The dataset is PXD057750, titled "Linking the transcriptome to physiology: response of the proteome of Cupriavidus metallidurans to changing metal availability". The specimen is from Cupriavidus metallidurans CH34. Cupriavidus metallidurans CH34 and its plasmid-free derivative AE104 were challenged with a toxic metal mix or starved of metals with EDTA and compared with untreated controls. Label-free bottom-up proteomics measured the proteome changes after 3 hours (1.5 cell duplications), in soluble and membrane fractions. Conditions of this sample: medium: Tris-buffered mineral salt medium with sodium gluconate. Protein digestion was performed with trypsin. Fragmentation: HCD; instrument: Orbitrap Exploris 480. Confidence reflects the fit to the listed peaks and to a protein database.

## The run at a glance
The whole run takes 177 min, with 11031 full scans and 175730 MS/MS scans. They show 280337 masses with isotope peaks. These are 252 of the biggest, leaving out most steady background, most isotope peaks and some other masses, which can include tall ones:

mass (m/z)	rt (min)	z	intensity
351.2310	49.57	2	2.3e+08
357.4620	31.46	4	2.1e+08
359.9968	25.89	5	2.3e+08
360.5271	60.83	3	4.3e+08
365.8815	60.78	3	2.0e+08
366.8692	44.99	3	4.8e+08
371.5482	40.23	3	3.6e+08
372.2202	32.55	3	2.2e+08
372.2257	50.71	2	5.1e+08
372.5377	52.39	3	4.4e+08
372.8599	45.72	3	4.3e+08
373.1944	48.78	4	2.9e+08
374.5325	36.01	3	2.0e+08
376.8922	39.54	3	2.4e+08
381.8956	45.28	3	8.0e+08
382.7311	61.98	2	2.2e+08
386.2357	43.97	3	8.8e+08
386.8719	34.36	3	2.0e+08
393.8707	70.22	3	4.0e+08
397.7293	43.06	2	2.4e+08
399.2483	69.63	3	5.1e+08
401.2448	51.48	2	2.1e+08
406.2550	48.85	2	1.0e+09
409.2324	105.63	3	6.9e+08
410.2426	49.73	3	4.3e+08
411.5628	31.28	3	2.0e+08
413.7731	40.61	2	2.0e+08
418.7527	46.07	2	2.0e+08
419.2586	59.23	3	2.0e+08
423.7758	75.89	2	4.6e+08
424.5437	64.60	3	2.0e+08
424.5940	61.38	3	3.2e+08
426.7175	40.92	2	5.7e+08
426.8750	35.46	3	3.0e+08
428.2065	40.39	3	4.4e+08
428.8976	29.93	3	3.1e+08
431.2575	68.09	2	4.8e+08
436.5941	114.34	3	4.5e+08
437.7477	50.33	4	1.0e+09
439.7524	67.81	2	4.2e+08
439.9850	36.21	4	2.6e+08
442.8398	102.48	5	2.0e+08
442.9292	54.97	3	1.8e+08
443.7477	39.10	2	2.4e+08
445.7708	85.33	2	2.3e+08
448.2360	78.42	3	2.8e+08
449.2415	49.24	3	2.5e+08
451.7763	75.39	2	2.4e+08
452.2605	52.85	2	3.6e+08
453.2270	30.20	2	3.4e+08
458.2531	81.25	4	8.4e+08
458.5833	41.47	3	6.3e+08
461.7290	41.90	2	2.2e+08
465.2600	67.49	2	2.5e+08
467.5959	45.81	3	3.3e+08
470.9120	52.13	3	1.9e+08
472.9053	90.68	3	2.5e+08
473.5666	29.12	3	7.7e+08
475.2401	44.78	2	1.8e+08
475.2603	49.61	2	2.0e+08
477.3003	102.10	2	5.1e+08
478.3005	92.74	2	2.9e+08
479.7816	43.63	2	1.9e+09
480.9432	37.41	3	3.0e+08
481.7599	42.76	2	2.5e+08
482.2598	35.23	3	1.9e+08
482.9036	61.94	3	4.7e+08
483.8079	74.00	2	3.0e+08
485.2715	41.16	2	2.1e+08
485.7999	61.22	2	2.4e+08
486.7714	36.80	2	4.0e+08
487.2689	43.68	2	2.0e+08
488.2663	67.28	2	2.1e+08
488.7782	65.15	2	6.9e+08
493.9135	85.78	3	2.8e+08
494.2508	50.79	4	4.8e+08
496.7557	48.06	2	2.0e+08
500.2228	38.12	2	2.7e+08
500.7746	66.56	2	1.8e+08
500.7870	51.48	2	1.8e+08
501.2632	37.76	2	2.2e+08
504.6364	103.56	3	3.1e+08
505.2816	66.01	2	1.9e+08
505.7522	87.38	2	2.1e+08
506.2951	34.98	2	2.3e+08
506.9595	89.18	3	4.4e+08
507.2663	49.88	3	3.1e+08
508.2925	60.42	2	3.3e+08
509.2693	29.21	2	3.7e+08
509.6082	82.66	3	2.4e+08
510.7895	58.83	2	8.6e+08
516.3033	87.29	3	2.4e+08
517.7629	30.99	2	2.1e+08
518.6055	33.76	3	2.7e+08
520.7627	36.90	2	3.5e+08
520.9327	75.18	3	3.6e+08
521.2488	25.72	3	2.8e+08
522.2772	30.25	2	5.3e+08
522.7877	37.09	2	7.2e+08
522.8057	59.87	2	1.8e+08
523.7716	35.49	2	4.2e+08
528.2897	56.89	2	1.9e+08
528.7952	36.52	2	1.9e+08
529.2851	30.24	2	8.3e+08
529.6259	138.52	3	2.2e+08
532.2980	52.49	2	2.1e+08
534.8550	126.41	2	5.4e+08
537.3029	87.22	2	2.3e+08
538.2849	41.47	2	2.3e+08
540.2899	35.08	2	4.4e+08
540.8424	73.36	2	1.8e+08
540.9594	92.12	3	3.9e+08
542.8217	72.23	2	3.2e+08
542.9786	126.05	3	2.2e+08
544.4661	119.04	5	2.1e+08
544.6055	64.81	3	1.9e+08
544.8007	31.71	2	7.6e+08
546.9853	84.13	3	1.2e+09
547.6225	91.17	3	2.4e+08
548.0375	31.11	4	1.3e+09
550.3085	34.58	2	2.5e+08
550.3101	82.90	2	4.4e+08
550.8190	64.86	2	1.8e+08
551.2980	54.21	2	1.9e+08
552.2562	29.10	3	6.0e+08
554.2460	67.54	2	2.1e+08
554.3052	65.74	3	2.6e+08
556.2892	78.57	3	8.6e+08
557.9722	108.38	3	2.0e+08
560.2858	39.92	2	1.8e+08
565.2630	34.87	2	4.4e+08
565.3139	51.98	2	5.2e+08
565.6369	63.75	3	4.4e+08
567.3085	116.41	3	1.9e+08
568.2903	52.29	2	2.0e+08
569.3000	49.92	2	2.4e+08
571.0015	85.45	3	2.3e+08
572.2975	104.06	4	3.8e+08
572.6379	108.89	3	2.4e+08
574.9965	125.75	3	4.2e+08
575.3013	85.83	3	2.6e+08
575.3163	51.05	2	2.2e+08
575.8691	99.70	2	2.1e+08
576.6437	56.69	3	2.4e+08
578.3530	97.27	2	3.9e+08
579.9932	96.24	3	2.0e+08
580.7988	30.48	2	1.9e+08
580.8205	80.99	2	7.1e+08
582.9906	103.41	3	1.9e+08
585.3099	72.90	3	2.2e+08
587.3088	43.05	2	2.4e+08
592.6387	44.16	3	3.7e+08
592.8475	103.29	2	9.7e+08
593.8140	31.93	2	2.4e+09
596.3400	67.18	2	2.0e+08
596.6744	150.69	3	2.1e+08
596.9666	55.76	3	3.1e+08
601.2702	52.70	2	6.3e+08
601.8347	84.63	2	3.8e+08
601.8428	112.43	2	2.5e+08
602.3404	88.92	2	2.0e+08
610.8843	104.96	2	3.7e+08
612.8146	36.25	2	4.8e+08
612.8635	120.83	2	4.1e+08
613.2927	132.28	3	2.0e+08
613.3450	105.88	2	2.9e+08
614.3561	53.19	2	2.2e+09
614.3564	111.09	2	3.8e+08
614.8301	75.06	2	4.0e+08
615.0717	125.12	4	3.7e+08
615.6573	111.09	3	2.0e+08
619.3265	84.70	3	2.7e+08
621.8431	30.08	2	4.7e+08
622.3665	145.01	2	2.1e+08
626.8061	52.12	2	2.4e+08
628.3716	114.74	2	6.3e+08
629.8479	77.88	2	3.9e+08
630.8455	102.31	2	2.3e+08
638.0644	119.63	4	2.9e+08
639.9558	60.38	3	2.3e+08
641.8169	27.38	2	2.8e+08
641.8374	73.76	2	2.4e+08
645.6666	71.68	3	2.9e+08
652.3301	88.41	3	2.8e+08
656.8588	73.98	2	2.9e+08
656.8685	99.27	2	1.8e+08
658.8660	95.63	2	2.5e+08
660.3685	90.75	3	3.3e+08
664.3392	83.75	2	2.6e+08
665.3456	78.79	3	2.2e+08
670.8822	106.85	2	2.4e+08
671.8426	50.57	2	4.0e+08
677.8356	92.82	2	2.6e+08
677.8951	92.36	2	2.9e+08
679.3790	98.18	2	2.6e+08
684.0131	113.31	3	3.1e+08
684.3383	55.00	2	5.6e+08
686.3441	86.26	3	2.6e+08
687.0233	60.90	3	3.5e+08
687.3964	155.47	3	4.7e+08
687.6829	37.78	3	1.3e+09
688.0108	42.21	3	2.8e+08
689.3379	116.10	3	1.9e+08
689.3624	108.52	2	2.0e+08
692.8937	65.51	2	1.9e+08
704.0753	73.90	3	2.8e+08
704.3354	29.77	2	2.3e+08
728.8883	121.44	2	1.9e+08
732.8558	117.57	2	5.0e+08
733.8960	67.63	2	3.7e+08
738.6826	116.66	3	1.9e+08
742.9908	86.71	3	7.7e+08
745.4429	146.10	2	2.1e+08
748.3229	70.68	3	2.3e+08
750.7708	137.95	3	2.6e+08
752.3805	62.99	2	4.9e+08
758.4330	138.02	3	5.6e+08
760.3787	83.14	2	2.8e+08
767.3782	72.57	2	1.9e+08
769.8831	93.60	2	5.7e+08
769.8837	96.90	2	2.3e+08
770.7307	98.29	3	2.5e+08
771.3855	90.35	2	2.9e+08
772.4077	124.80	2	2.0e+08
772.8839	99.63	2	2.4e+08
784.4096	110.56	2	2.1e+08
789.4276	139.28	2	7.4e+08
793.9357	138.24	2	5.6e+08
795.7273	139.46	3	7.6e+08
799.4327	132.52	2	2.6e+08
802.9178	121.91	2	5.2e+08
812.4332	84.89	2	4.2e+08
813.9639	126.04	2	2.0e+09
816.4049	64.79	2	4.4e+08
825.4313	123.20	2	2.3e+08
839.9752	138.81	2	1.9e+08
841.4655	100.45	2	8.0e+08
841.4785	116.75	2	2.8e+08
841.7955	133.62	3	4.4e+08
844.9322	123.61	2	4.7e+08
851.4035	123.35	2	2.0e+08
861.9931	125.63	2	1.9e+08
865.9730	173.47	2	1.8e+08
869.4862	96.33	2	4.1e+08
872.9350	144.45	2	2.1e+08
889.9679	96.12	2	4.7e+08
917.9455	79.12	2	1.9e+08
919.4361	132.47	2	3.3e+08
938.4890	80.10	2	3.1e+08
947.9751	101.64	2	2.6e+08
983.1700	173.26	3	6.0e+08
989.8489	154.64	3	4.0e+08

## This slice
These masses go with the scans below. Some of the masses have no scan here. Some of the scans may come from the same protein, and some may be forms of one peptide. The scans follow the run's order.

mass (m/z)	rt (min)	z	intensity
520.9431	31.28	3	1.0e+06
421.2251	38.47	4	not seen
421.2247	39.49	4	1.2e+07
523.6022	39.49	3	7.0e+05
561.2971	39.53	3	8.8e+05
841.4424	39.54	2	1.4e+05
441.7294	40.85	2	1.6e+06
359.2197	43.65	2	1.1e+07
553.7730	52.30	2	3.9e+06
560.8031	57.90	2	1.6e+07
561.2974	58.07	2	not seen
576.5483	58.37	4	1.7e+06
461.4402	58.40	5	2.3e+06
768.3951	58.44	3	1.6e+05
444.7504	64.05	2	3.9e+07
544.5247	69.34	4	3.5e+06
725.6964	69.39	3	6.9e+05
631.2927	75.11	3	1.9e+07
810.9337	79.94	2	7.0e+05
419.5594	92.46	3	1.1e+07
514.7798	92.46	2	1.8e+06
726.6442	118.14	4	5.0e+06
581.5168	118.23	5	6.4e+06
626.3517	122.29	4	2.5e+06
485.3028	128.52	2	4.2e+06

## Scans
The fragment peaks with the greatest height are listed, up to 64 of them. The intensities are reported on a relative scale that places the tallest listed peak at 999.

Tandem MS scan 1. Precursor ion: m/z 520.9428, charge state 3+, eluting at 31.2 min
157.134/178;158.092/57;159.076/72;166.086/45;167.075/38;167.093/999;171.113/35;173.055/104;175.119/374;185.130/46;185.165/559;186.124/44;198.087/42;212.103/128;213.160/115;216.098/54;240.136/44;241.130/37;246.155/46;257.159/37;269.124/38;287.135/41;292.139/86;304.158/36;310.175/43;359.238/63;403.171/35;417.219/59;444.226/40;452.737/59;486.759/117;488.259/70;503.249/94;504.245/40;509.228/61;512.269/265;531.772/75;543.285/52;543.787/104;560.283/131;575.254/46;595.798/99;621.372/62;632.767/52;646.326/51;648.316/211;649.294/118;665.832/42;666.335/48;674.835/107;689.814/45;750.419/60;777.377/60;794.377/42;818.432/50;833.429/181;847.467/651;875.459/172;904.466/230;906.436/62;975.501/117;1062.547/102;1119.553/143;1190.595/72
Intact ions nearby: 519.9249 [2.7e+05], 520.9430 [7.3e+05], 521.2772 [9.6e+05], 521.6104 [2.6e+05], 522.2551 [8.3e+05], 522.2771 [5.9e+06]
Explained peaks:
157.134: int. IA-CO
158.092: y1-NH3
159.076: int. GT
171.113: int. IG
175.119: y1
185.130: int. IA
185.165: a2
198.087: int. AGS-H2O
213.160: b2
216.098: int. AGS
246.155: y2
257.159: int. AK(+57.02)
287.135: int. GTAG
359.238: y3
417.219: y6++
444.226: y7-NH3++
452.737: y7++
488.259: y8++
531.772: y9++
560.283: y10++
595.798: y11++
646.326: y12++
648.316: y5
665.832: y13-H2O++
666.335: y13-H2O++ iso1
674.835: y13++
833.429: y6
904.466: y7
975.501: y8
1119.553: y10
1190.595: y11
Assignment: VIGTAGSAAK(+57.02)C(+57.02)EIAR, 0.90
Protein: Quinone oxidoreductase, NADPH-dependent (qor, Q1LRZ3)

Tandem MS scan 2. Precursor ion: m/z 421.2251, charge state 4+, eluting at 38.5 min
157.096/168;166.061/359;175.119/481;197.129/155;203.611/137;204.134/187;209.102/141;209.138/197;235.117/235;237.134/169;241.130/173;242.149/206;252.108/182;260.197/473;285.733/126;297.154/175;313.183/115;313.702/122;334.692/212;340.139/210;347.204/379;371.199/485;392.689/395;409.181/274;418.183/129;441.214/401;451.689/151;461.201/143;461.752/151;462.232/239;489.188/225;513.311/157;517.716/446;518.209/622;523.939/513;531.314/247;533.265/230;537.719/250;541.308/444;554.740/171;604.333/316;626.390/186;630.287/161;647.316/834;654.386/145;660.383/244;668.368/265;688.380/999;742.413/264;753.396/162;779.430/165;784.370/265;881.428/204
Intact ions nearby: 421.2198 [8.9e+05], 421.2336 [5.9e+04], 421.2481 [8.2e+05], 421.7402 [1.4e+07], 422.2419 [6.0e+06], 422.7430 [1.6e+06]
Explained peaks:
175.119: y1
197.129: b2-H2O
347.204: y3
392.689: y7++
441.214: y8++
462.232: y4
533.265: y5
630.287: y6-NH3
647.316: y6
654.386: b6
784.370: y7
881.428: y8
Assignment: LTRPSVFPHNADATR, 0.99
Protein: Quinone oxidoreductase, NADPH-dependent (qor, Q1LRZ3)

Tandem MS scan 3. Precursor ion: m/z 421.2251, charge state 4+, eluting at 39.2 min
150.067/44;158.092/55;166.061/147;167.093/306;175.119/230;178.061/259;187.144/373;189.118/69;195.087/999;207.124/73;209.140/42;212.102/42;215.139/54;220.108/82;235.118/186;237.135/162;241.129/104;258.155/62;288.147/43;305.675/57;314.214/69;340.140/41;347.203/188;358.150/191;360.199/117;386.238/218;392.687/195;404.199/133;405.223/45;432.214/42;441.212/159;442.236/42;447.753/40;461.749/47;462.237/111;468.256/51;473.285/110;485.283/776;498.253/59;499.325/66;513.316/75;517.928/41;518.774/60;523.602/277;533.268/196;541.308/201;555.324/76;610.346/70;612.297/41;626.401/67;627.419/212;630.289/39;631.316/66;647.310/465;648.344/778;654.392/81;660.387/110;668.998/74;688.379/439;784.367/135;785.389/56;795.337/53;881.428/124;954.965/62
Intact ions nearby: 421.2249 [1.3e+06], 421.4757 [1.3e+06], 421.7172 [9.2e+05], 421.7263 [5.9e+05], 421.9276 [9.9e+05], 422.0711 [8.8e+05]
Same precursor as scan 2. The peaks in common include scan 2's y1, y3, y5, y6, y7, y7++, y8 and y8++.
Explained peaks:
158.092: y1-NH3
175.119: y1
187.144: a2
215.139: b2
258.155: y2-H2O
347.203: y3
392.687: y7++
441.212: y8++
523.602: y14+++
533.268: y5
555.324: b5
626.401: a6
630.289: y6-NH3
647.310: y6
654.392: b6
784.367: y7
881.428: y8
Assignment: LTRPSVFPHNADATR, 0.99
Protein: Quinone oxidoreductase, NADPH-dependent (qor, Q1LRZ3)

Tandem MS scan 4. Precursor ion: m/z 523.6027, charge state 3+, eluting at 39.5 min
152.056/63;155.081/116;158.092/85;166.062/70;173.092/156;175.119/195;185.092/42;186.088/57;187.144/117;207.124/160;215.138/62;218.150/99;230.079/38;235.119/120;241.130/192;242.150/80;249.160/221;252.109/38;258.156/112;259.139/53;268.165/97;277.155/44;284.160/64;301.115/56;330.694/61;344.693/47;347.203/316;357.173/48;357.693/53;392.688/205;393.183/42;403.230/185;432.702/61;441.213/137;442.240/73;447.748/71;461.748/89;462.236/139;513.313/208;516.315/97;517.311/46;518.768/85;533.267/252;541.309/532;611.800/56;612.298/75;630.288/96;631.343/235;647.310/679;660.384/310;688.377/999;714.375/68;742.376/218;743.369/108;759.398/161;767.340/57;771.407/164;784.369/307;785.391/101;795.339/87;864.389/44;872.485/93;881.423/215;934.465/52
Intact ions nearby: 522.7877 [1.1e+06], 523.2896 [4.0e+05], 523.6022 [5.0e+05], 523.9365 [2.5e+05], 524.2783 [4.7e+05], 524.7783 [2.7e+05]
Against scan 2, the neutral mass is about 113.09 Da lighter. Recurring here: scan 2's y1, y3, y5, y6, y7, y7++, y8 and y8++. Shifted by that mass: scan 2's b6 to 541.309 (b5 here).
Explained peaks:
155.081: int. AT-H2O
158.092: y1-NH3
173.092: int. AT
175.119: y1
185.092: int. PS
186.088: int. NA
207.124: int. PH-CO
235.119: int. PH
241.130: b2-NH3
252.109: int. HN
258.156: b2
259.139: y2-NH3
284.160: int. PSV
301.115: int. NAD
344.693: b6++
347.203: y3
392.688: y7++
432.702: y8-NH3++
441.213: y8++
442.240: b4
461.748: b8++
513.313: a5
518.768: b9++
533.267: y5
541.309: b5
611.800: b11++
612.298: b11++ iso1
630.288: y6-NH3
647.310: y6
660.384: a6
688.377: b6
767.340: y7-NH3
784.369: y7
864.389: y8-NH3
881.423: y8
Assignment: TRPSVFPHNADATR, 0.99
Protein: Quinone oxidoreductase, NADPH-dependent (qor, Q1LRZ3)

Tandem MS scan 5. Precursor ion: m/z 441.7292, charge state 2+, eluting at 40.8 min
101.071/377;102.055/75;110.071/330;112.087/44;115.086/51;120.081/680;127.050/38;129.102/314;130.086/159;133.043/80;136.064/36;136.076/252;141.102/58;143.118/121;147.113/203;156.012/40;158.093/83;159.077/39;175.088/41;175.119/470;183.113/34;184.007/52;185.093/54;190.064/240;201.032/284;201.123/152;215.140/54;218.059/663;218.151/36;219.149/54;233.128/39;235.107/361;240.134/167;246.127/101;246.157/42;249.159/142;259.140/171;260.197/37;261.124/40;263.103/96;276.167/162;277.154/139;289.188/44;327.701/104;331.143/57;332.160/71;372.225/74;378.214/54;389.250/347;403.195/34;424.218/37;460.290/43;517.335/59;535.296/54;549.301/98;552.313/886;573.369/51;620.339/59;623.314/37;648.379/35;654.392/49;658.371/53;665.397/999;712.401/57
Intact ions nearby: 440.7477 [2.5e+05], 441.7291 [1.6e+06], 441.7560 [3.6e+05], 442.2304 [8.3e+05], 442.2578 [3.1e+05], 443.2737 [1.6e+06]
Explained peaks:
112.087: imm. R-NH3
133.043: imm. C(cam)
136.076: imm. Y
158.093: y1-NH3
175.119: y1
190.064: a2
215.140: int. LT
218.059: b2
249.159: int. LY-CO
259.140: y2-NH3
276.167: y2
277.154: int. LY
331.143: b3
372.225: y3-NH3
389.250: y3
552.313: y4
665.397: y5
Assignment: GC(+57.02)LYLTR, 0.99
Protein: Quinone oxidoreductase, NADPH-dependent (qor, Q1LRZ3)

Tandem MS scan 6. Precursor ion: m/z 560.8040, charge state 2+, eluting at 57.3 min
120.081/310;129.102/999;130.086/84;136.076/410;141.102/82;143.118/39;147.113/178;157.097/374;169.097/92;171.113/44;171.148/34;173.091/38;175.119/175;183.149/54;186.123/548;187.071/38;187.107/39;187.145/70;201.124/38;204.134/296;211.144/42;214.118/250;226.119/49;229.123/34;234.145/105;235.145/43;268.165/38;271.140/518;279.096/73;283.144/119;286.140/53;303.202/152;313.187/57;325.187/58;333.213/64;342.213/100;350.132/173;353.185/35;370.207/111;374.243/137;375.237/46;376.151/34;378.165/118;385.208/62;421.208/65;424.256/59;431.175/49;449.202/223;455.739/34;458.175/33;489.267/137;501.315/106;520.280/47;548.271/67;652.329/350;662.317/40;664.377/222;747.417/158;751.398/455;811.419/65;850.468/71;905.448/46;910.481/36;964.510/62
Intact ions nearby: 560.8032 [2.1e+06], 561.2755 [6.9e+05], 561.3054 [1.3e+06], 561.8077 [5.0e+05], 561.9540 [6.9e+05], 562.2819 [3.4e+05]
Explained peaks:
129.102: a2
130.086: y1-NH3
136.076: imm. Y
143.118: int. AV-CO
147.113: y1
157.097: b2
171.113: int. AV
186.123: y2-H2O
187.071: int. DA
187.107: y2-NH3
204.134: y2
214.118: int. VN
271.140: b3
279.096: int. YD
286.140: int. DAV
303.202: y3
313.187: int. VNV
342.213: a4
350.132: int. YDA
353.185: b4-NH3
370.207: b4
374.243: y4
378.165: int. VYD
449.202: int. VYDA
489.267: y5
652.329: y6
751.398: y7
850.468: y8
964.510: y9
Assignment: GVNVVYDAVGK, 0.99
Protein: Quinone oxidoreductase, NADPH-dependent (qor, Q1LRZ3)

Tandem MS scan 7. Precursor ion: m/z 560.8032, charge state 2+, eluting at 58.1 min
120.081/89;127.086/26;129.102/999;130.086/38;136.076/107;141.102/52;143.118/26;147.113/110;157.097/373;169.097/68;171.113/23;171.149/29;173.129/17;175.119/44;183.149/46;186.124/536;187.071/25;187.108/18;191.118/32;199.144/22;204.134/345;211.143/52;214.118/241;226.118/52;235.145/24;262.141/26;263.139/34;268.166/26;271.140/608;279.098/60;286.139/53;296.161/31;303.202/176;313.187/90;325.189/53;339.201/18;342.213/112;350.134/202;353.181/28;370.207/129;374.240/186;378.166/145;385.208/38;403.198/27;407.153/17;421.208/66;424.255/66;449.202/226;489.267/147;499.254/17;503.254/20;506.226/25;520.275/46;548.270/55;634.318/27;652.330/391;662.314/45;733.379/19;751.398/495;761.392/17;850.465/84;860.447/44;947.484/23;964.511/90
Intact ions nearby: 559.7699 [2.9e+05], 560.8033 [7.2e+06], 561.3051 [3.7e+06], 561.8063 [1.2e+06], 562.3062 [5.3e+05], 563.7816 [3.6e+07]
The same precursor as scan 6. Shared peaks include scan 6's y2, y3, y4, y5, y6, y7, y8 and y9.
Explained peaks:
129.102: a2
130.086: y1-NH3
136.076: imm. Y
143.118: int. AV-CO
147.113: y1
157.097: b2
171.113: int. AV
171.149: int. VV-CO
186.124: y2-H2O
187.071: int. DA
187.108: y2-NH3
199.144: int. VV
204.134: y2
214.118: int. VN
235.145: int. VY-CO
263.139: int. VY
271.140: b3
279.098: int. YD
286.139: int. DAV
303.202: y3
313.187: int. VNV
342.213: a4
350.134: int. YDA
353.181: b4-NH3
370.207: b4
374.240: y4
378.166: int. VYD
449.202: int. VYDA
489.267: y5
634.318: y6-H2O
652.330: y6
751.398: y7
850.465: y8
947.484: y9-NH3
964.511: y9
Assignment: GVNVVYDAVGK, 0.99
Protein: Quinone oxidoreductase, NADPH-dependent (qor, Q1LRZ3)

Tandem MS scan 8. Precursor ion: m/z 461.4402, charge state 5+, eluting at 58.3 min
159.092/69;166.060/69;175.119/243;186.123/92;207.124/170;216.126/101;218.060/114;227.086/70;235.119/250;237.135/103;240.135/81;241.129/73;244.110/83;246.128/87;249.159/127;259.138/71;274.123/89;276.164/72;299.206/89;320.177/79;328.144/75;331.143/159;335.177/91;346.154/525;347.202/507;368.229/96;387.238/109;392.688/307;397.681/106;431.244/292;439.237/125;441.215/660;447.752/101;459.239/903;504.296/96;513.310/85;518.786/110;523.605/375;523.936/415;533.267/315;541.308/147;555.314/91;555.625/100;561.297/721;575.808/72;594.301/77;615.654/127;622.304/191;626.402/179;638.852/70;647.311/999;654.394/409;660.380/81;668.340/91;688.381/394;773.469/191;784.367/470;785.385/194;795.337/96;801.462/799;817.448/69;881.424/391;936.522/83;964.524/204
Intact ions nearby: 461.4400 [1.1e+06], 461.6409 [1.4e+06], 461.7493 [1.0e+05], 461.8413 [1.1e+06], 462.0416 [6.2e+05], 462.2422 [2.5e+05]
Relative to scan 2, the neutral mass is about 621.29 Da heavier. Shared peaks include that scan's y1, y3, y5, y6, y7, y7++, y8 and y8++.
Explained peaks:
175.119: y1
186.123: b2
207.124: int. PH-CO
218.060: int. GC(+57.02)
235.119: int. PH
246.128: int. C(+57.02)L-CO
259.138: y2-NH3
274.123: int. C(+57.02)L
276.164: y2
328.144: b3-H2O
331.143: int. GC(+57.02)L
346.154: b3
347.202: y3
392.688: y7++
431.244: a4
441.215: y8++
459.239: b4
523.605: y14+++
523.936: y14+++ iso1
533.267: y5
561.297: y15+++
615.654: y16+++
622.304: b5
647.311: y6
784.367: y7
881.424: y8
Assignment: KGC(+57.02)LYLTRPSVFPHNADATR, 0.99
Protein: Quinone oxidoreductase, NADPH-dependent (qor, Q1LRZ3)

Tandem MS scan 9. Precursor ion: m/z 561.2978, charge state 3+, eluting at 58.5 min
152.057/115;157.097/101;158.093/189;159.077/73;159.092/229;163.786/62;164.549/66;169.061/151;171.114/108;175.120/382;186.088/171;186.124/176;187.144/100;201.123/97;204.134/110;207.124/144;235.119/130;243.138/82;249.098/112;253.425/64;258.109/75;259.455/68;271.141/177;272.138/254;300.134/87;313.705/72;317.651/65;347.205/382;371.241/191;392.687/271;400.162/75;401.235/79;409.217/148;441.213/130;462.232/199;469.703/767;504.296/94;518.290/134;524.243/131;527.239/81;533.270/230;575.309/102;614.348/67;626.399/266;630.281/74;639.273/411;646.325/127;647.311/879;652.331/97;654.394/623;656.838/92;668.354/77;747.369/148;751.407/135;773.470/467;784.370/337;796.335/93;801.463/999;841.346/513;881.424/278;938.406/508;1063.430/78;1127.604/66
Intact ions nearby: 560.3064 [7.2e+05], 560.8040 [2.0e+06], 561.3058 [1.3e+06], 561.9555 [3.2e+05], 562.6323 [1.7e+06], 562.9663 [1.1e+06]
Same neutral mass as scan 2, in a different charge state, but 20 min later. Shared peaks include scan 2's y3, y4, y5, y6, y7, y7++, y8 and y8++.
Explained peaks:
158.093: y1-NH3
175.120: y1
186.088: int. NA
186.124: b3++
187.144: a2
207.124: int. PH-CO
235.119: int. PH
258.109: int. ADA
347.205: y3
371.241: b3
392.687: y7++
401.235: b7++
441.213: y8++
462.232: y4
518.290: b9++
533.270: y5
575.309: b10++
626.399: a6
630.281: y6-NH3
647.311: y6
654.394: b6
668.354: b12++
773.470: a7
784.370: y7
801.463: b7
881.424: y8
Assignment: LTRPSVFPHNADATR, 0.99
Protein: Quinone oxidoreductase, NADPH-dependent (qor, Q1LRZ3)

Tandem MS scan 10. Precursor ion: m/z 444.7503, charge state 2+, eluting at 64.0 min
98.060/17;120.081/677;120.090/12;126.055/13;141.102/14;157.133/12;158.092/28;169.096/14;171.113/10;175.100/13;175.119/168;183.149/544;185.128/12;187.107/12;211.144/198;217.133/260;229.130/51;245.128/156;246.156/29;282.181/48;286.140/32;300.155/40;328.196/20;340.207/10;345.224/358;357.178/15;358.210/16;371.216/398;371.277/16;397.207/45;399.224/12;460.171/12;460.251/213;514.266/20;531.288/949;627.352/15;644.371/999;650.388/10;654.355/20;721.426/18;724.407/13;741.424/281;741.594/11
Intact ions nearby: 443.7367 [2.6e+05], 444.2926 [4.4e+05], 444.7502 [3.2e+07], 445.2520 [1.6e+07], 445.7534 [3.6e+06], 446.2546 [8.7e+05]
Explained peaks:
120.081: imm. F
157.133: int. LA-CO
158.092: y1-NH3
171.113: int. VA
175.119: y1
183.149: int. PL-CO
185.128: int. LA
211.144: int. PL
217.133: a2
229.130: y2-NH3
245.128: b2
246.156: y2
282.181: int. PLA
286.140: int. ADV
300.155: int. LAD
328.196: y3-NH3
345.224: y3
357.178: int. ADVA
358.210: b3
371.216: y7++
397.207: int. PLAD
399.224: int. LADV
460.251: y4
514.266: y5-NH3
531.288: y5
644.371: y6
741.424: y7
Assignment: FPLADVAR, 0.99
Protein: Quinone oxidoreductase, NADPH-dependent (qor, Q1LRZ3)

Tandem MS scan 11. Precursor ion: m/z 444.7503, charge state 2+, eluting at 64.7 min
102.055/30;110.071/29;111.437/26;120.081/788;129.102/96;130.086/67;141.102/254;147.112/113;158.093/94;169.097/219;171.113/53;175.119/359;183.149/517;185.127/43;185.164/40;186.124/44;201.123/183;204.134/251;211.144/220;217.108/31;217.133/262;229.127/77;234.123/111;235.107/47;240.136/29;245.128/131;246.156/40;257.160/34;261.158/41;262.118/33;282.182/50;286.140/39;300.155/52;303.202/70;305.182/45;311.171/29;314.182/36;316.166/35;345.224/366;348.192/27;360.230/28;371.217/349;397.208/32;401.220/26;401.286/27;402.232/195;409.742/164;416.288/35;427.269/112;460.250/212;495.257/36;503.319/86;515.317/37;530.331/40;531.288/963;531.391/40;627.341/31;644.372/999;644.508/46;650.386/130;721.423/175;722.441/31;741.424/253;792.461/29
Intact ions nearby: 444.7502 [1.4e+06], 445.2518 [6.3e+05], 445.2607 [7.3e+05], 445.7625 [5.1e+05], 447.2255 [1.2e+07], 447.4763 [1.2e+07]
The same precursor as scan 10. The peaks in common include scan 10's y1, y2, y3, y4, y5, y6, y7 and y7++.
Explained peaks:
120.081: imm. F
158.093: y1-NH3
171.113: int. VA
175.119: y1
183.149: int. PL-CO
185.127: int. LA
211.144: int. PL
217.133: a2
229.127: y2-NH3
245.128: b2
246.156: y2
282.182: int. PLA
286.140: int. ADV
300.155: int. LAD
345.224: y3
371.217: y7++
397.208: int. PLAD
460.250: y4
531.288: y5
627.341: y6-NH3
644.372: y6
741.424: y7
Assignment: FPLADVAR, 0.99
Protein: Quinone oxidoreductase, NADPH-dependent (qor, Q1LRZ3)
Further peaks fit a co-eluting peptide: APAFSLVGK, charge 2, m/z 445.26; its peaks: y1 147.112, b2 169.097, y2 204.134, b3 240.136, y3 303.202, y4 416.288, y5 503.319, y6 650.386, y7 721.423

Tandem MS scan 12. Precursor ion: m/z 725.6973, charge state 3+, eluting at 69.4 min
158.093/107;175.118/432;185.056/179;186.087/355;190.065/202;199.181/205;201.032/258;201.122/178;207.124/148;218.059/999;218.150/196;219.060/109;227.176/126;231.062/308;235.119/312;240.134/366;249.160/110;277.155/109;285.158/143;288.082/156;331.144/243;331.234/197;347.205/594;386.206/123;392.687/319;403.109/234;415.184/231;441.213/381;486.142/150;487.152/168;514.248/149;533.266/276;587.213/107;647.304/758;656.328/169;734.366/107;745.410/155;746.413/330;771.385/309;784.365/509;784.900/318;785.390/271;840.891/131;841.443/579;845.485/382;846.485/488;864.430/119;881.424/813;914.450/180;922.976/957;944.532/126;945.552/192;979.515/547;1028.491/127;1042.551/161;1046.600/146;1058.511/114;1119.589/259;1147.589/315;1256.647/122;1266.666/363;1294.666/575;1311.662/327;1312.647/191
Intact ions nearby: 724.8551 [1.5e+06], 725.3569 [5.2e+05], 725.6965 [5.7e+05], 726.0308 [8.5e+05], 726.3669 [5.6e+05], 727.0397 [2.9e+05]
Compared with scan 8, the neutral mass is about 128.09 Da lighter. Shared peaks include that scan's y1, y3, y5, y6, y7, y7++, y8 and y8++. Shifted by that mass: scan 8's b3 to 218.059 (b2 here), b4 to 331.144 (b3 here).
Explained peaks:
158.093: y1-NH3
175.118: y1
186.087: int. NA
190.065: a2
207.124: int. PH-CO
218.059: b2
219.060: b2 iso1
235.119: int. PH
249.160: int. LY-CO
277.155: int. LY
331.144: b3
347.205: y3
392.687: y7++
441.213: y8++
533.266: y5
647.304: y6
656.328: y12++
734.366: y13++
784.365: y7
784.900: y14++
841.443: y15++
864.430: b7
881.424: y8
914.450: y16-NH3++
922.976: y16++
979.515: y17++
1028.491: y9
1147.589: b10
1266.666: a11
1294.666: b11
1311.662: y12
Assignment: GC(+57.02)LYLTRPSVFPHNADATR, 0.99
Protein: Quinone oxidoreductase, NADPH-dependent (qor, Q1LRZ3)

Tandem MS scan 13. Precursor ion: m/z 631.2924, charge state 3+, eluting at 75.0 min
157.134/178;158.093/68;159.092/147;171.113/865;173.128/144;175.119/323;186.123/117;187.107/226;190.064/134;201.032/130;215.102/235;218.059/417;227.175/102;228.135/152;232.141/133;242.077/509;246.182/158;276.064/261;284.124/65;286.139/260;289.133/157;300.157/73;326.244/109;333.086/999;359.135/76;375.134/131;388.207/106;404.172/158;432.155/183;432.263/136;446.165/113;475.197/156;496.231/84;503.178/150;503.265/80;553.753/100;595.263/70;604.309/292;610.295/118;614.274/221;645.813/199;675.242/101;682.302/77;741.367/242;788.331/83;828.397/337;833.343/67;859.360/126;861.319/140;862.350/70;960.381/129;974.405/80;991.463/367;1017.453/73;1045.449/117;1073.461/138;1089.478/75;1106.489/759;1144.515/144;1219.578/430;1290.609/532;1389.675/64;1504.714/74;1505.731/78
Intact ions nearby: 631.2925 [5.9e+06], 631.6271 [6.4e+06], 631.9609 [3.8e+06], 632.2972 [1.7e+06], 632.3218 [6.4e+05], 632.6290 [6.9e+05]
Explained peaks:
159.092: imm. W
171.113: b2
187.107: int. DV-CO
190.064: int. GC(+57.02)-CO
215.102: int. DV
218.059: int. GC(+57.02)
228.135: b3
246.182: y2
276.064: int. C(+57.02)D
286.139: int. DVA
300.157: int. AID
333.086: int. GC(+57.02)D
359.135: int. GDW
375.134: int. C(+57.02)DV
432.155: int. VGC(+57.02)D
432.263: y3
496.231: y8++
553.753: y9++
604.309: y5
610.295: y10++
645.813: y11++
741.367: y6
828.397: y7
991.463: y8
1089.478: y9-NH3
1106.489: y9
1219.578: y10
1290.609: y11
1389.675: y12
1504.714: y13
Assignment: AVGC(+57.02)DVAIDYSHGDWVK, 0.99
Protein: Quinone oxidoreductase, NADPH-dependent (qor, Q1LRZ3)

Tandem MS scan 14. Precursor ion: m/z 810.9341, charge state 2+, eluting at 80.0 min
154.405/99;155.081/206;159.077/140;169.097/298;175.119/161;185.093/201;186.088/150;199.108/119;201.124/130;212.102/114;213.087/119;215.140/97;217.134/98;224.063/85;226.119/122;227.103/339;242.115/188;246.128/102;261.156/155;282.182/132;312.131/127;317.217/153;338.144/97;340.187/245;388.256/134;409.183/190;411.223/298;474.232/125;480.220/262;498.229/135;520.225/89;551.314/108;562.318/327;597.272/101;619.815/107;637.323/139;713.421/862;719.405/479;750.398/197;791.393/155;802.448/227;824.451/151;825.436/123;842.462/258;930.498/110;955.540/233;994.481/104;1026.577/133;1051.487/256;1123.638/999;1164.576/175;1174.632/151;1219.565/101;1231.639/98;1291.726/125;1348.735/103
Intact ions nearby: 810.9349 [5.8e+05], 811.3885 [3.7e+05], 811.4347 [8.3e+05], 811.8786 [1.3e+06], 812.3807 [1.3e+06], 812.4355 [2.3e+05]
Explained peaks:
155.081: int. GP
159.077: int. AS
169.097: int. PA
186.088: b3
199.108: int. EP-CO
226.119: int. GPA
227.103: int. EP
242.115: int. SGP
261.156: y2
282.182: int. PAI
312.131: b5-H2O
340.187: int. IEP
409.183: b6-H2O
411.223: int. PAIE
480.220: b7-H2O
498.229: b7
562.318: y10++
637.323: int. PAIEPE
713.421: y6
824.451: y7-H2O
825.436: y7-NH3
842.462: y7
955.540: y8
1026.577: y9
1123.638: y10
1291.726: y12
1348.735: y13
Assignment: GGASGPAPAIEPELLNK, 0.99
Protein: Quinone oxidoreductase, NADPH-dependent (qor, Q1LRZ3)

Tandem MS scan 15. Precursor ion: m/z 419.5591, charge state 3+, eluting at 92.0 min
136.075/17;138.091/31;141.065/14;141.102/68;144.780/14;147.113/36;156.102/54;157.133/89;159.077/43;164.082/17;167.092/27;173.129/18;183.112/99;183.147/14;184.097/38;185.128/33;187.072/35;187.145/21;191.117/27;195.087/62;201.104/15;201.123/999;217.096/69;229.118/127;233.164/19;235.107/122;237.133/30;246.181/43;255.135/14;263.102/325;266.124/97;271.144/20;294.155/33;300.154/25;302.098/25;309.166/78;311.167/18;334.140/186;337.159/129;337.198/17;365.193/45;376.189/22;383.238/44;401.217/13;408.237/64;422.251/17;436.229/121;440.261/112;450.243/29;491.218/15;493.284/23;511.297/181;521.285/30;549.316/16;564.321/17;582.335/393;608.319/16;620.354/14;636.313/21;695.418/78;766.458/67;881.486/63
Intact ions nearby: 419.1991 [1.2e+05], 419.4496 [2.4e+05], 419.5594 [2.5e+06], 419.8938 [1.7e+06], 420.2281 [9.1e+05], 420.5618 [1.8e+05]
Explained peaks:
147.113: y1
157.133: int. AI-CO
159.077: int. DA-CO
167.092: int. GH-CO
185.128: int. AI
187.072: int. DA
195.087: int. GH
201.123: a2
229.118: b2
235.107: int. FD-CO
237.133: int. HV
246.181: y2
263.102: int. FD
266.124: int. AGH
294.155: int. GHV
300.154: int. DAI
334.140: int. FDA
337.159: int. AAGH
365.193: int. AGHV
376.189: b3
383.238: y3
422.251: y4-H2O
440.261: y4
491.218: b4
511.297: y5
582.335: y6
695.418: y7
766.458: y8
881.486: y9
Assignment: DLFDAIAAGHVK, 0.99
Protein: Quinone oxidoreductase, NADPH-dependent (qor, Q1LRZ3)

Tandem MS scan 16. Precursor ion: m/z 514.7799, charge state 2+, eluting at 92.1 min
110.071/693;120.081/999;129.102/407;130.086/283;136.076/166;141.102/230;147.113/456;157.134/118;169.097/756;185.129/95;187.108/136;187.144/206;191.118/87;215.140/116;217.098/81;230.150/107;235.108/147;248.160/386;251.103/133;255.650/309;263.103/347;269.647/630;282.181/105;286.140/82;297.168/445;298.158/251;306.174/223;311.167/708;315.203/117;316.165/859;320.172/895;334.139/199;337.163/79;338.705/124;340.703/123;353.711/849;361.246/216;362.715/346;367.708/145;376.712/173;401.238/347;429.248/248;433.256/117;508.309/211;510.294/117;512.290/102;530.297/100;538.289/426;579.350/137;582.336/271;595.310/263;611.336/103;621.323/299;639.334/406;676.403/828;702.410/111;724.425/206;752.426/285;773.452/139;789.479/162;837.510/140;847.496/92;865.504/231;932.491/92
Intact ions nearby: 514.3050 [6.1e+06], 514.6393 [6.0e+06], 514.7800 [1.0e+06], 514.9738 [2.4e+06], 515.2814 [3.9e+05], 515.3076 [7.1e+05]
Relative to scan 15, the neutral mass is about 228.11 Da lighter. The two peak together, so the shorter may have broken off the longer in the ion source. Recurring here: scan 15's y1 and y6. Shifted by that mass: that scan's b4 to 263.103 (b2 here).
Explained peaks:
110.071: imm. H
120.081: imm. F
129.102: y1-H2O
130.086: y1-NH3
147.113: y1
235.108: a2
263.103: b2
334.139: b3
582.336: y6
Assignment: FDAIAAGHVK, 0.50
Protein: Quinone oxidoreductase, NADPH-dependent (qor, Q1LRZ3), if the peptide is right

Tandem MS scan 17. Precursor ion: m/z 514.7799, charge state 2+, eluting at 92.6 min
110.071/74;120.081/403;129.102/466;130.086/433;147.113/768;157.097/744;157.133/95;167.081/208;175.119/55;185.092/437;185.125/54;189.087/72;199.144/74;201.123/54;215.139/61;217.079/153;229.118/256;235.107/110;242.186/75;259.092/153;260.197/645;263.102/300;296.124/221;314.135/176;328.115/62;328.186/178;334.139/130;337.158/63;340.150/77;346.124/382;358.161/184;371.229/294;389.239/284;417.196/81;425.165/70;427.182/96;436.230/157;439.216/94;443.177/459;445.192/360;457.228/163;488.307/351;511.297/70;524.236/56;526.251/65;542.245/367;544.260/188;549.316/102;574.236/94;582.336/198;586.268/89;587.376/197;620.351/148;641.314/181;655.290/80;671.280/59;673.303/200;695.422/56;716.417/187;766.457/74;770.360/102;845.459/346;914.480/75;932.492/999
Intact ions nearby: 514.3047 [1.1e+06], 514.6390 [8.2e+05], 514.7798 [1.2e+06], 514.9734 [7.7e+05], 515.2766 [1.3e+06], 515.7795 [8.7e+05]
Against scan 15, this peptide measures about 228.11 Da lighter. The two peak together, so the shorter may have broken off the longer in the ion source. Shared peaks include that scan's y1, y5, y6, y7 and y8. Moved by the same mass: that scan's b4 to 263.102 (b2 here).
Explained peaks:
110.071: imm. H
120.081: imm. F
129.102: y1-H2O
130.086: y1-NH3
147.113: y1
235.107: a2
263.102: b2
334.139: b3
511.297: y5
582.336: y6
695.422: y7
766.457: y8
Assignment: FDAIAAGHVK, 0.99
Protein: Quinone oxidoreductase, NADPH-dependent (qor, Q1LRZ3)

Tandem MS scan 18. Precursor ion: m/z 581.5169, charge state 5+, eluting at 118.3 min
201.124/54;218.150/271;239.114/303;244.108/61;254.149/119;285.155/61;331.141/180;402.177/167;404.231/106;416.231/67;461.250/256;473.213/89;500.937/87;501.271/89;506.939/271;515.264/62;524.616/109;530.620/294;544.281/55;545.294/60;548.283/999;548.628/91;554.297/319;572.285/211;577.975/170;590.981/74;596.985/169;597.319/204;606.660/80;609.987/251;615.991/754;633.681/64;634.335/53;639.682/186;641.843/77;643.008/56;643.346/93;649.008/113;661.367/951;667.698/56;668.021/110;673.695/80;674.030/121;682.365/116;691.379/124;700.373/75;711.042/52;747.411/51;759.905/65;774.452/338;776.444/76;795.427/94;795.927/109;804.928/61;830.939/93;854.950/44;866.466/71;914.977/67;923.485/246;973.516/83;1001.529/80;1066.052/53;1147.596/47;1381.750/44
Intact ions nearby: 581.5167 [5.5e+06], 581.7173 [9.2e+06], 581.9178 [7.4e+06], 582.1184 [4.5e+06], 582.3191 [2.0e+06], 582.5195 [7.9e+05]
Explained peaks:
201.124: y2-NH3
218.150: y2
239.114: b2
244.108: int. GW
285.155: int. VGQ
331.141: int. SGW
402.177: b3
404.231: y3
461.250: y4
473.213: b4
506.939: b14+++
530.620: b15+++
548.283: y5
554.297: b16+++
572.285: b5
577.975: b17+++
596.985: b18+++
597.319: b18+++ iso1
615.991: b19+++
641.843: b12++
649.008: b20+++
661.367: y6
668.021: b21+++
682.365: b6-H2O
691.379: b13++
700.373: b6
759.905: b14++
774.452: y7
795.427: b15++
795.927: b15++ iso1
830.939: b16++
866.466: b17++
914.977: b19-NH3++
923.485: b19++
1001.529: b21++
1381.750: b13
Assignment: HTYAVKPGDTVLVHAAAGGVGQILSGWAK, 0.99
Protein: Quinone oxidoreductase, NADPH-dependent (qor, Q1LRZ3)

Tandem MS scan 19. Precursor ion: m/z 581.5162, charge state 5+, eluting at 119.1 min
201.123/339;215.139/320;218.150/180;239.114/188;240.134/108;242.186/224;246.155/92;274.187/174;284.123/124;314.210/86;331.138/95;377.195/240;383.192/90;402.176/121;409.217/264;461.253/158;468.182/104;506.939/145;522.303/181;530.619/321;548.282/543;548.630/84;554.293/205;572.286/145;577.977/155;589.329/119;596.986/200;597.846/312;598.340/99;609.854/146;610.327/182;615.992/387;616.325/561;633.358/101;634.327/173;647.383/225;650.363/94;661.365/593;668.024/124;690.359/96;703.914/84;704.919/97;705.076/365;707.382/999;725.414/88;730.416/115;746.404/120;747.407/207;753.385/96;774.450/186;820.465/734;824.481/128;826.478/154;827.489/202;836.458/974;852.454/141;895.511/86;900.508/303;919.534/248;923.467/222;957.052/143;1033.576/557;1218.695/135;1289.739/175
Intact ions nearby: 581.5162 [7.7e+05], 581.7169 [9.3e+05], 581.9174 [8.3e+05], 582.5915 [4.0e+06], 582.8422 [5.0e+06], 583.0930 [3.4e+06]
The same precursor as scan 18. The peaks in common include scan 18's b18+++, b19+++, b21+++, y2, y4, y5, y6 and y7.
Explained peaks:
201.123: y2-NH3
218.150: y2
239.114: b2
314.210: int. TVL
331.138: int. SGW
402.176: b3
461.253: y4
506.939: b14+++
530.619: b15+++
548.282: y5
554.293: b16+++
572.286: b5
577.977: b17+++
596.986: b18+++
615.992: b19+++
616.325: b19+++ iso1
661.365: y6
668.024: b21+++
753.385: y16-NH3++
774.450: y7
Assignment: HTYAVKPGDTVLVHAAAGGVGQILSGWAK, 0.99
Protein: Quinone oxidoreductase, NADPH-dependent (qor, Q1LRZ3)

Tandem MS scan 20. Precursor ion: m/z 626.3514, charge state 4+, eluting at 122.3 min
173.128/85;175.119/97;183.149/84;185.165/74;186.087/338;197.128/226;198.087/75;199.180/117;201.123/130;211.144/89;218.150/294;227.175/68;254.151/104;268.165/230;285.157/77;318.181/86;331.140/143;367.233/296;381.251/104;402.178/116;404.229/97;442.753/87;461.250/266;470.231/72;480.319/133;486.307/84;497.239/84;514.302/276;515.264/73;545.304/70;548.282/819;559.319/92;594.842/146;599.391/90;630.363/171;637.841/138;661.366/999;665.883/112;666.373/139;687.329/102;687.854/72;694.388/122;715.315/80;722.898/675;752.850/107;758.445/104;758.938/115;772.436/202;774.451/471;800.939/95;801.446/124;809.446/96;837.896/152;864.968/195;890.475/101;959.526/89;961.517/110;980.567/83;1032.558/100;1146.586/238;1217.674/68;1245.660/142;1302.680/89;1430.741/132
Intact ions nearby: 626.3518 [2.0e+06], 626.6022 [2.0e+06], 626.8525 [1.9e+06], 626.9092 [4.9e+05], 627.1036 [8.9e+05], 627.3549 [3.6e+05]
Relative to scan 19, the neutral mass is about 401.17 Da lighter. Shared peaks include that scan's y2, y4, y5, y6 and y7.
Explained peaks:
186.087: int. GQ
199.180: int. IL-CO
201.123: y2-NH3
218.150: y2
227.175: int. IL
285.157: int. VGQ
331.140: int. SGW
402.178: int. SGWA
404.229: y3
442.753: y8-H2O++
461.250: y4
548.282: y5
559.319: b11++
594.842: b12++
630.363: b13++
661.366: y6
665.883: b14++
694.388: b15++
722.898: b16++
772.436: b17++
774.451: y7
800.939: b18++
801.446: b18++ iso1
864.968: b19++
959.526: y9
980.567: b10
Assignment: AVKPGDTVLVHAAAGGVGQILSGWAK, 0.99
Protein: Quinone oxidoreductase, NADPH-dependent (qor, Q1LRZ3)

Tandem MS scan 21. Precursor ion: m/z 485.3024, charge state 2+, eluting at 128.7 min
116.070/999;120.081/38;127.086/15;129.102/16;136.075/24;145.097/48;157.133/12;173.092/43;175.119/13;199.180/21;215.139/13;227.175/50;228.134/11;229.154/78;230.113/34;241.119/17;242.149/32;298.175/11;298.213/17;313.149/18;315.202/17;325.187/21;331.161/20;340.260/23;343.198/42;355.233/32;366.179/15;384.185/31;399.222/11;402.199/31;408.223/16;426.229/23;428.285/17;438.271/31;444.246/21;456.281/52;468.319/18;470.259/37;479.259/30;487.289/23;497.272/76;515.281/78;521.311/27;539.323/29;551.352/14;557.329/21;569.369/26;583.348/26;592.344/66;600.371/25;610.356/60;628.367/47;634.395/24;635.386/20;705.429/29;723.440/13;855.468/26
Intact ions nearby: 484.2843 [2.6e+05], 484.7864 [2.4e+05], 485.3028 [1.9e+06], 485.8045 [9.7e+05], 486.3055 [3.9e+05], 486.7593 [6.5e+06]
Explained peaks:
116.070: y1
145.097: a2
173.092: b2
199.180: int. IL-CO
227.175: int. IL
229.154: y2
230.113: int. TGA
242.149: int. GAI
298.213: int. AIL
313.149: b4-H2O
331.161: b4
340.260: int. ILL
343.198: int. TGAI
355.233: int. GAIL
384.185: b5-H2O
402.199: b5
487.289: a6
497.272: b6-H2O
515.281: b6
600.371: a7
610.356: b7-H2O
628.367: b7
723.440: b8-H2O
Assignment: ATTGAILLLP, 0.99
Protein: Quinone oxidoreductase, NADPH-dependent (qor, Q1LRZ3)

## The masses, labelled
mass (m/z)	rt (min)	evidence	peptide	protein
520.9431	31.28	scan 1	VIGTAGSAAK(+57.02)C(+57.02)EIAR	qor
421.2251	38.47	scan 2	LTRPSVFPHNADATR	qor
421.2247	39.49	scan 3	LTRPSVFPHNADATR	qor
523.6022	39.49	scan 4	TRPSVFPHNADATR	qor
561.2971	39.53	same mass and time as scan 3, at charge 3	LTRPSVFPHNADATR	qor
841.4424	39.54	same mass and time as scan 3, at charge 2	LTRPSVFPHNADATR	qor
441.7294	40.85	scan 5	GC(+57.02)LYLTR	qor
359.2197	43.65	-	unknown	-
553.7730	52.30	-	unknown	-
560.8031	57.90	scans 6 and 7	GVNVVYDAVGK	qor
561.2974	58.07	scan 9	LTRPSVFPHNADATR	qor
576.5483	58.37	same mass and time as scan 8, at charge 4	KGC(+57.02)LYLTRPSVFPHNADATR	qor
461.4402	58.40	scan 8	KGC(+57.02)LYLTRPSVFPHNADATR	qor
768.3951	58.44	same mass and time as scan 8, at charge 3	KGC(+57.02)LYLTRPSVFPHNADATR	qor
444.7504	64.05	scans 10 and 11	FPLADVAR	qor
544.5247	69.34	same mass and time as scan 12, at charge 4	GC(+57.02)LYLTRPSVFPHNADATR	qor
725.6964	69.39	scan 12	GC(+57.02)LYLTRPSVFPHNADATR	qor
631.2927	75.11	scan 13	AVGC(+57.02)DVAIDYSHGDWVK	qor
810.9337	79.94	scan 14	GGASGPAPAIEPELLNK	qor
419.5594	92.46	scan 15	DLFDAIAAGHVK	qor
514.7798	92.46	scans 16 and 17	FDAIAAGHVK	qor
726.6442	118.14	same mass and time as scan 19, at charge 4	HTYAVKPGDTVLVHAAAGGVGQILSGWAK	qor
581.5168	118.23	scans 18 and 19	HTYAVKPGDTVLVHAAAGGVGQILSGWAK	qor
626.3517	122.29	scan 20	AVKPGDTVLVHAAAGGVGQILSGWAK	qor
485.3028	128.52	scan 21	ATTGAILLLP	qor

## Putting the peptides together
- Scans 1, 2, 3, 4, 5, 6, 7, 8, 9, 10, 11, 12, 13, 14, 15, 17, 18, 19, 20 and 21: 15 peptides of Quinone oxidoreductase, NADPH-dependent (qor, Q1LRZ3). These scans cover residues 136-164, 170-201, 211-221, 241-277, 284-295, 302-309 and 318-327 of its 327 residues. Scan 16 may belong here too.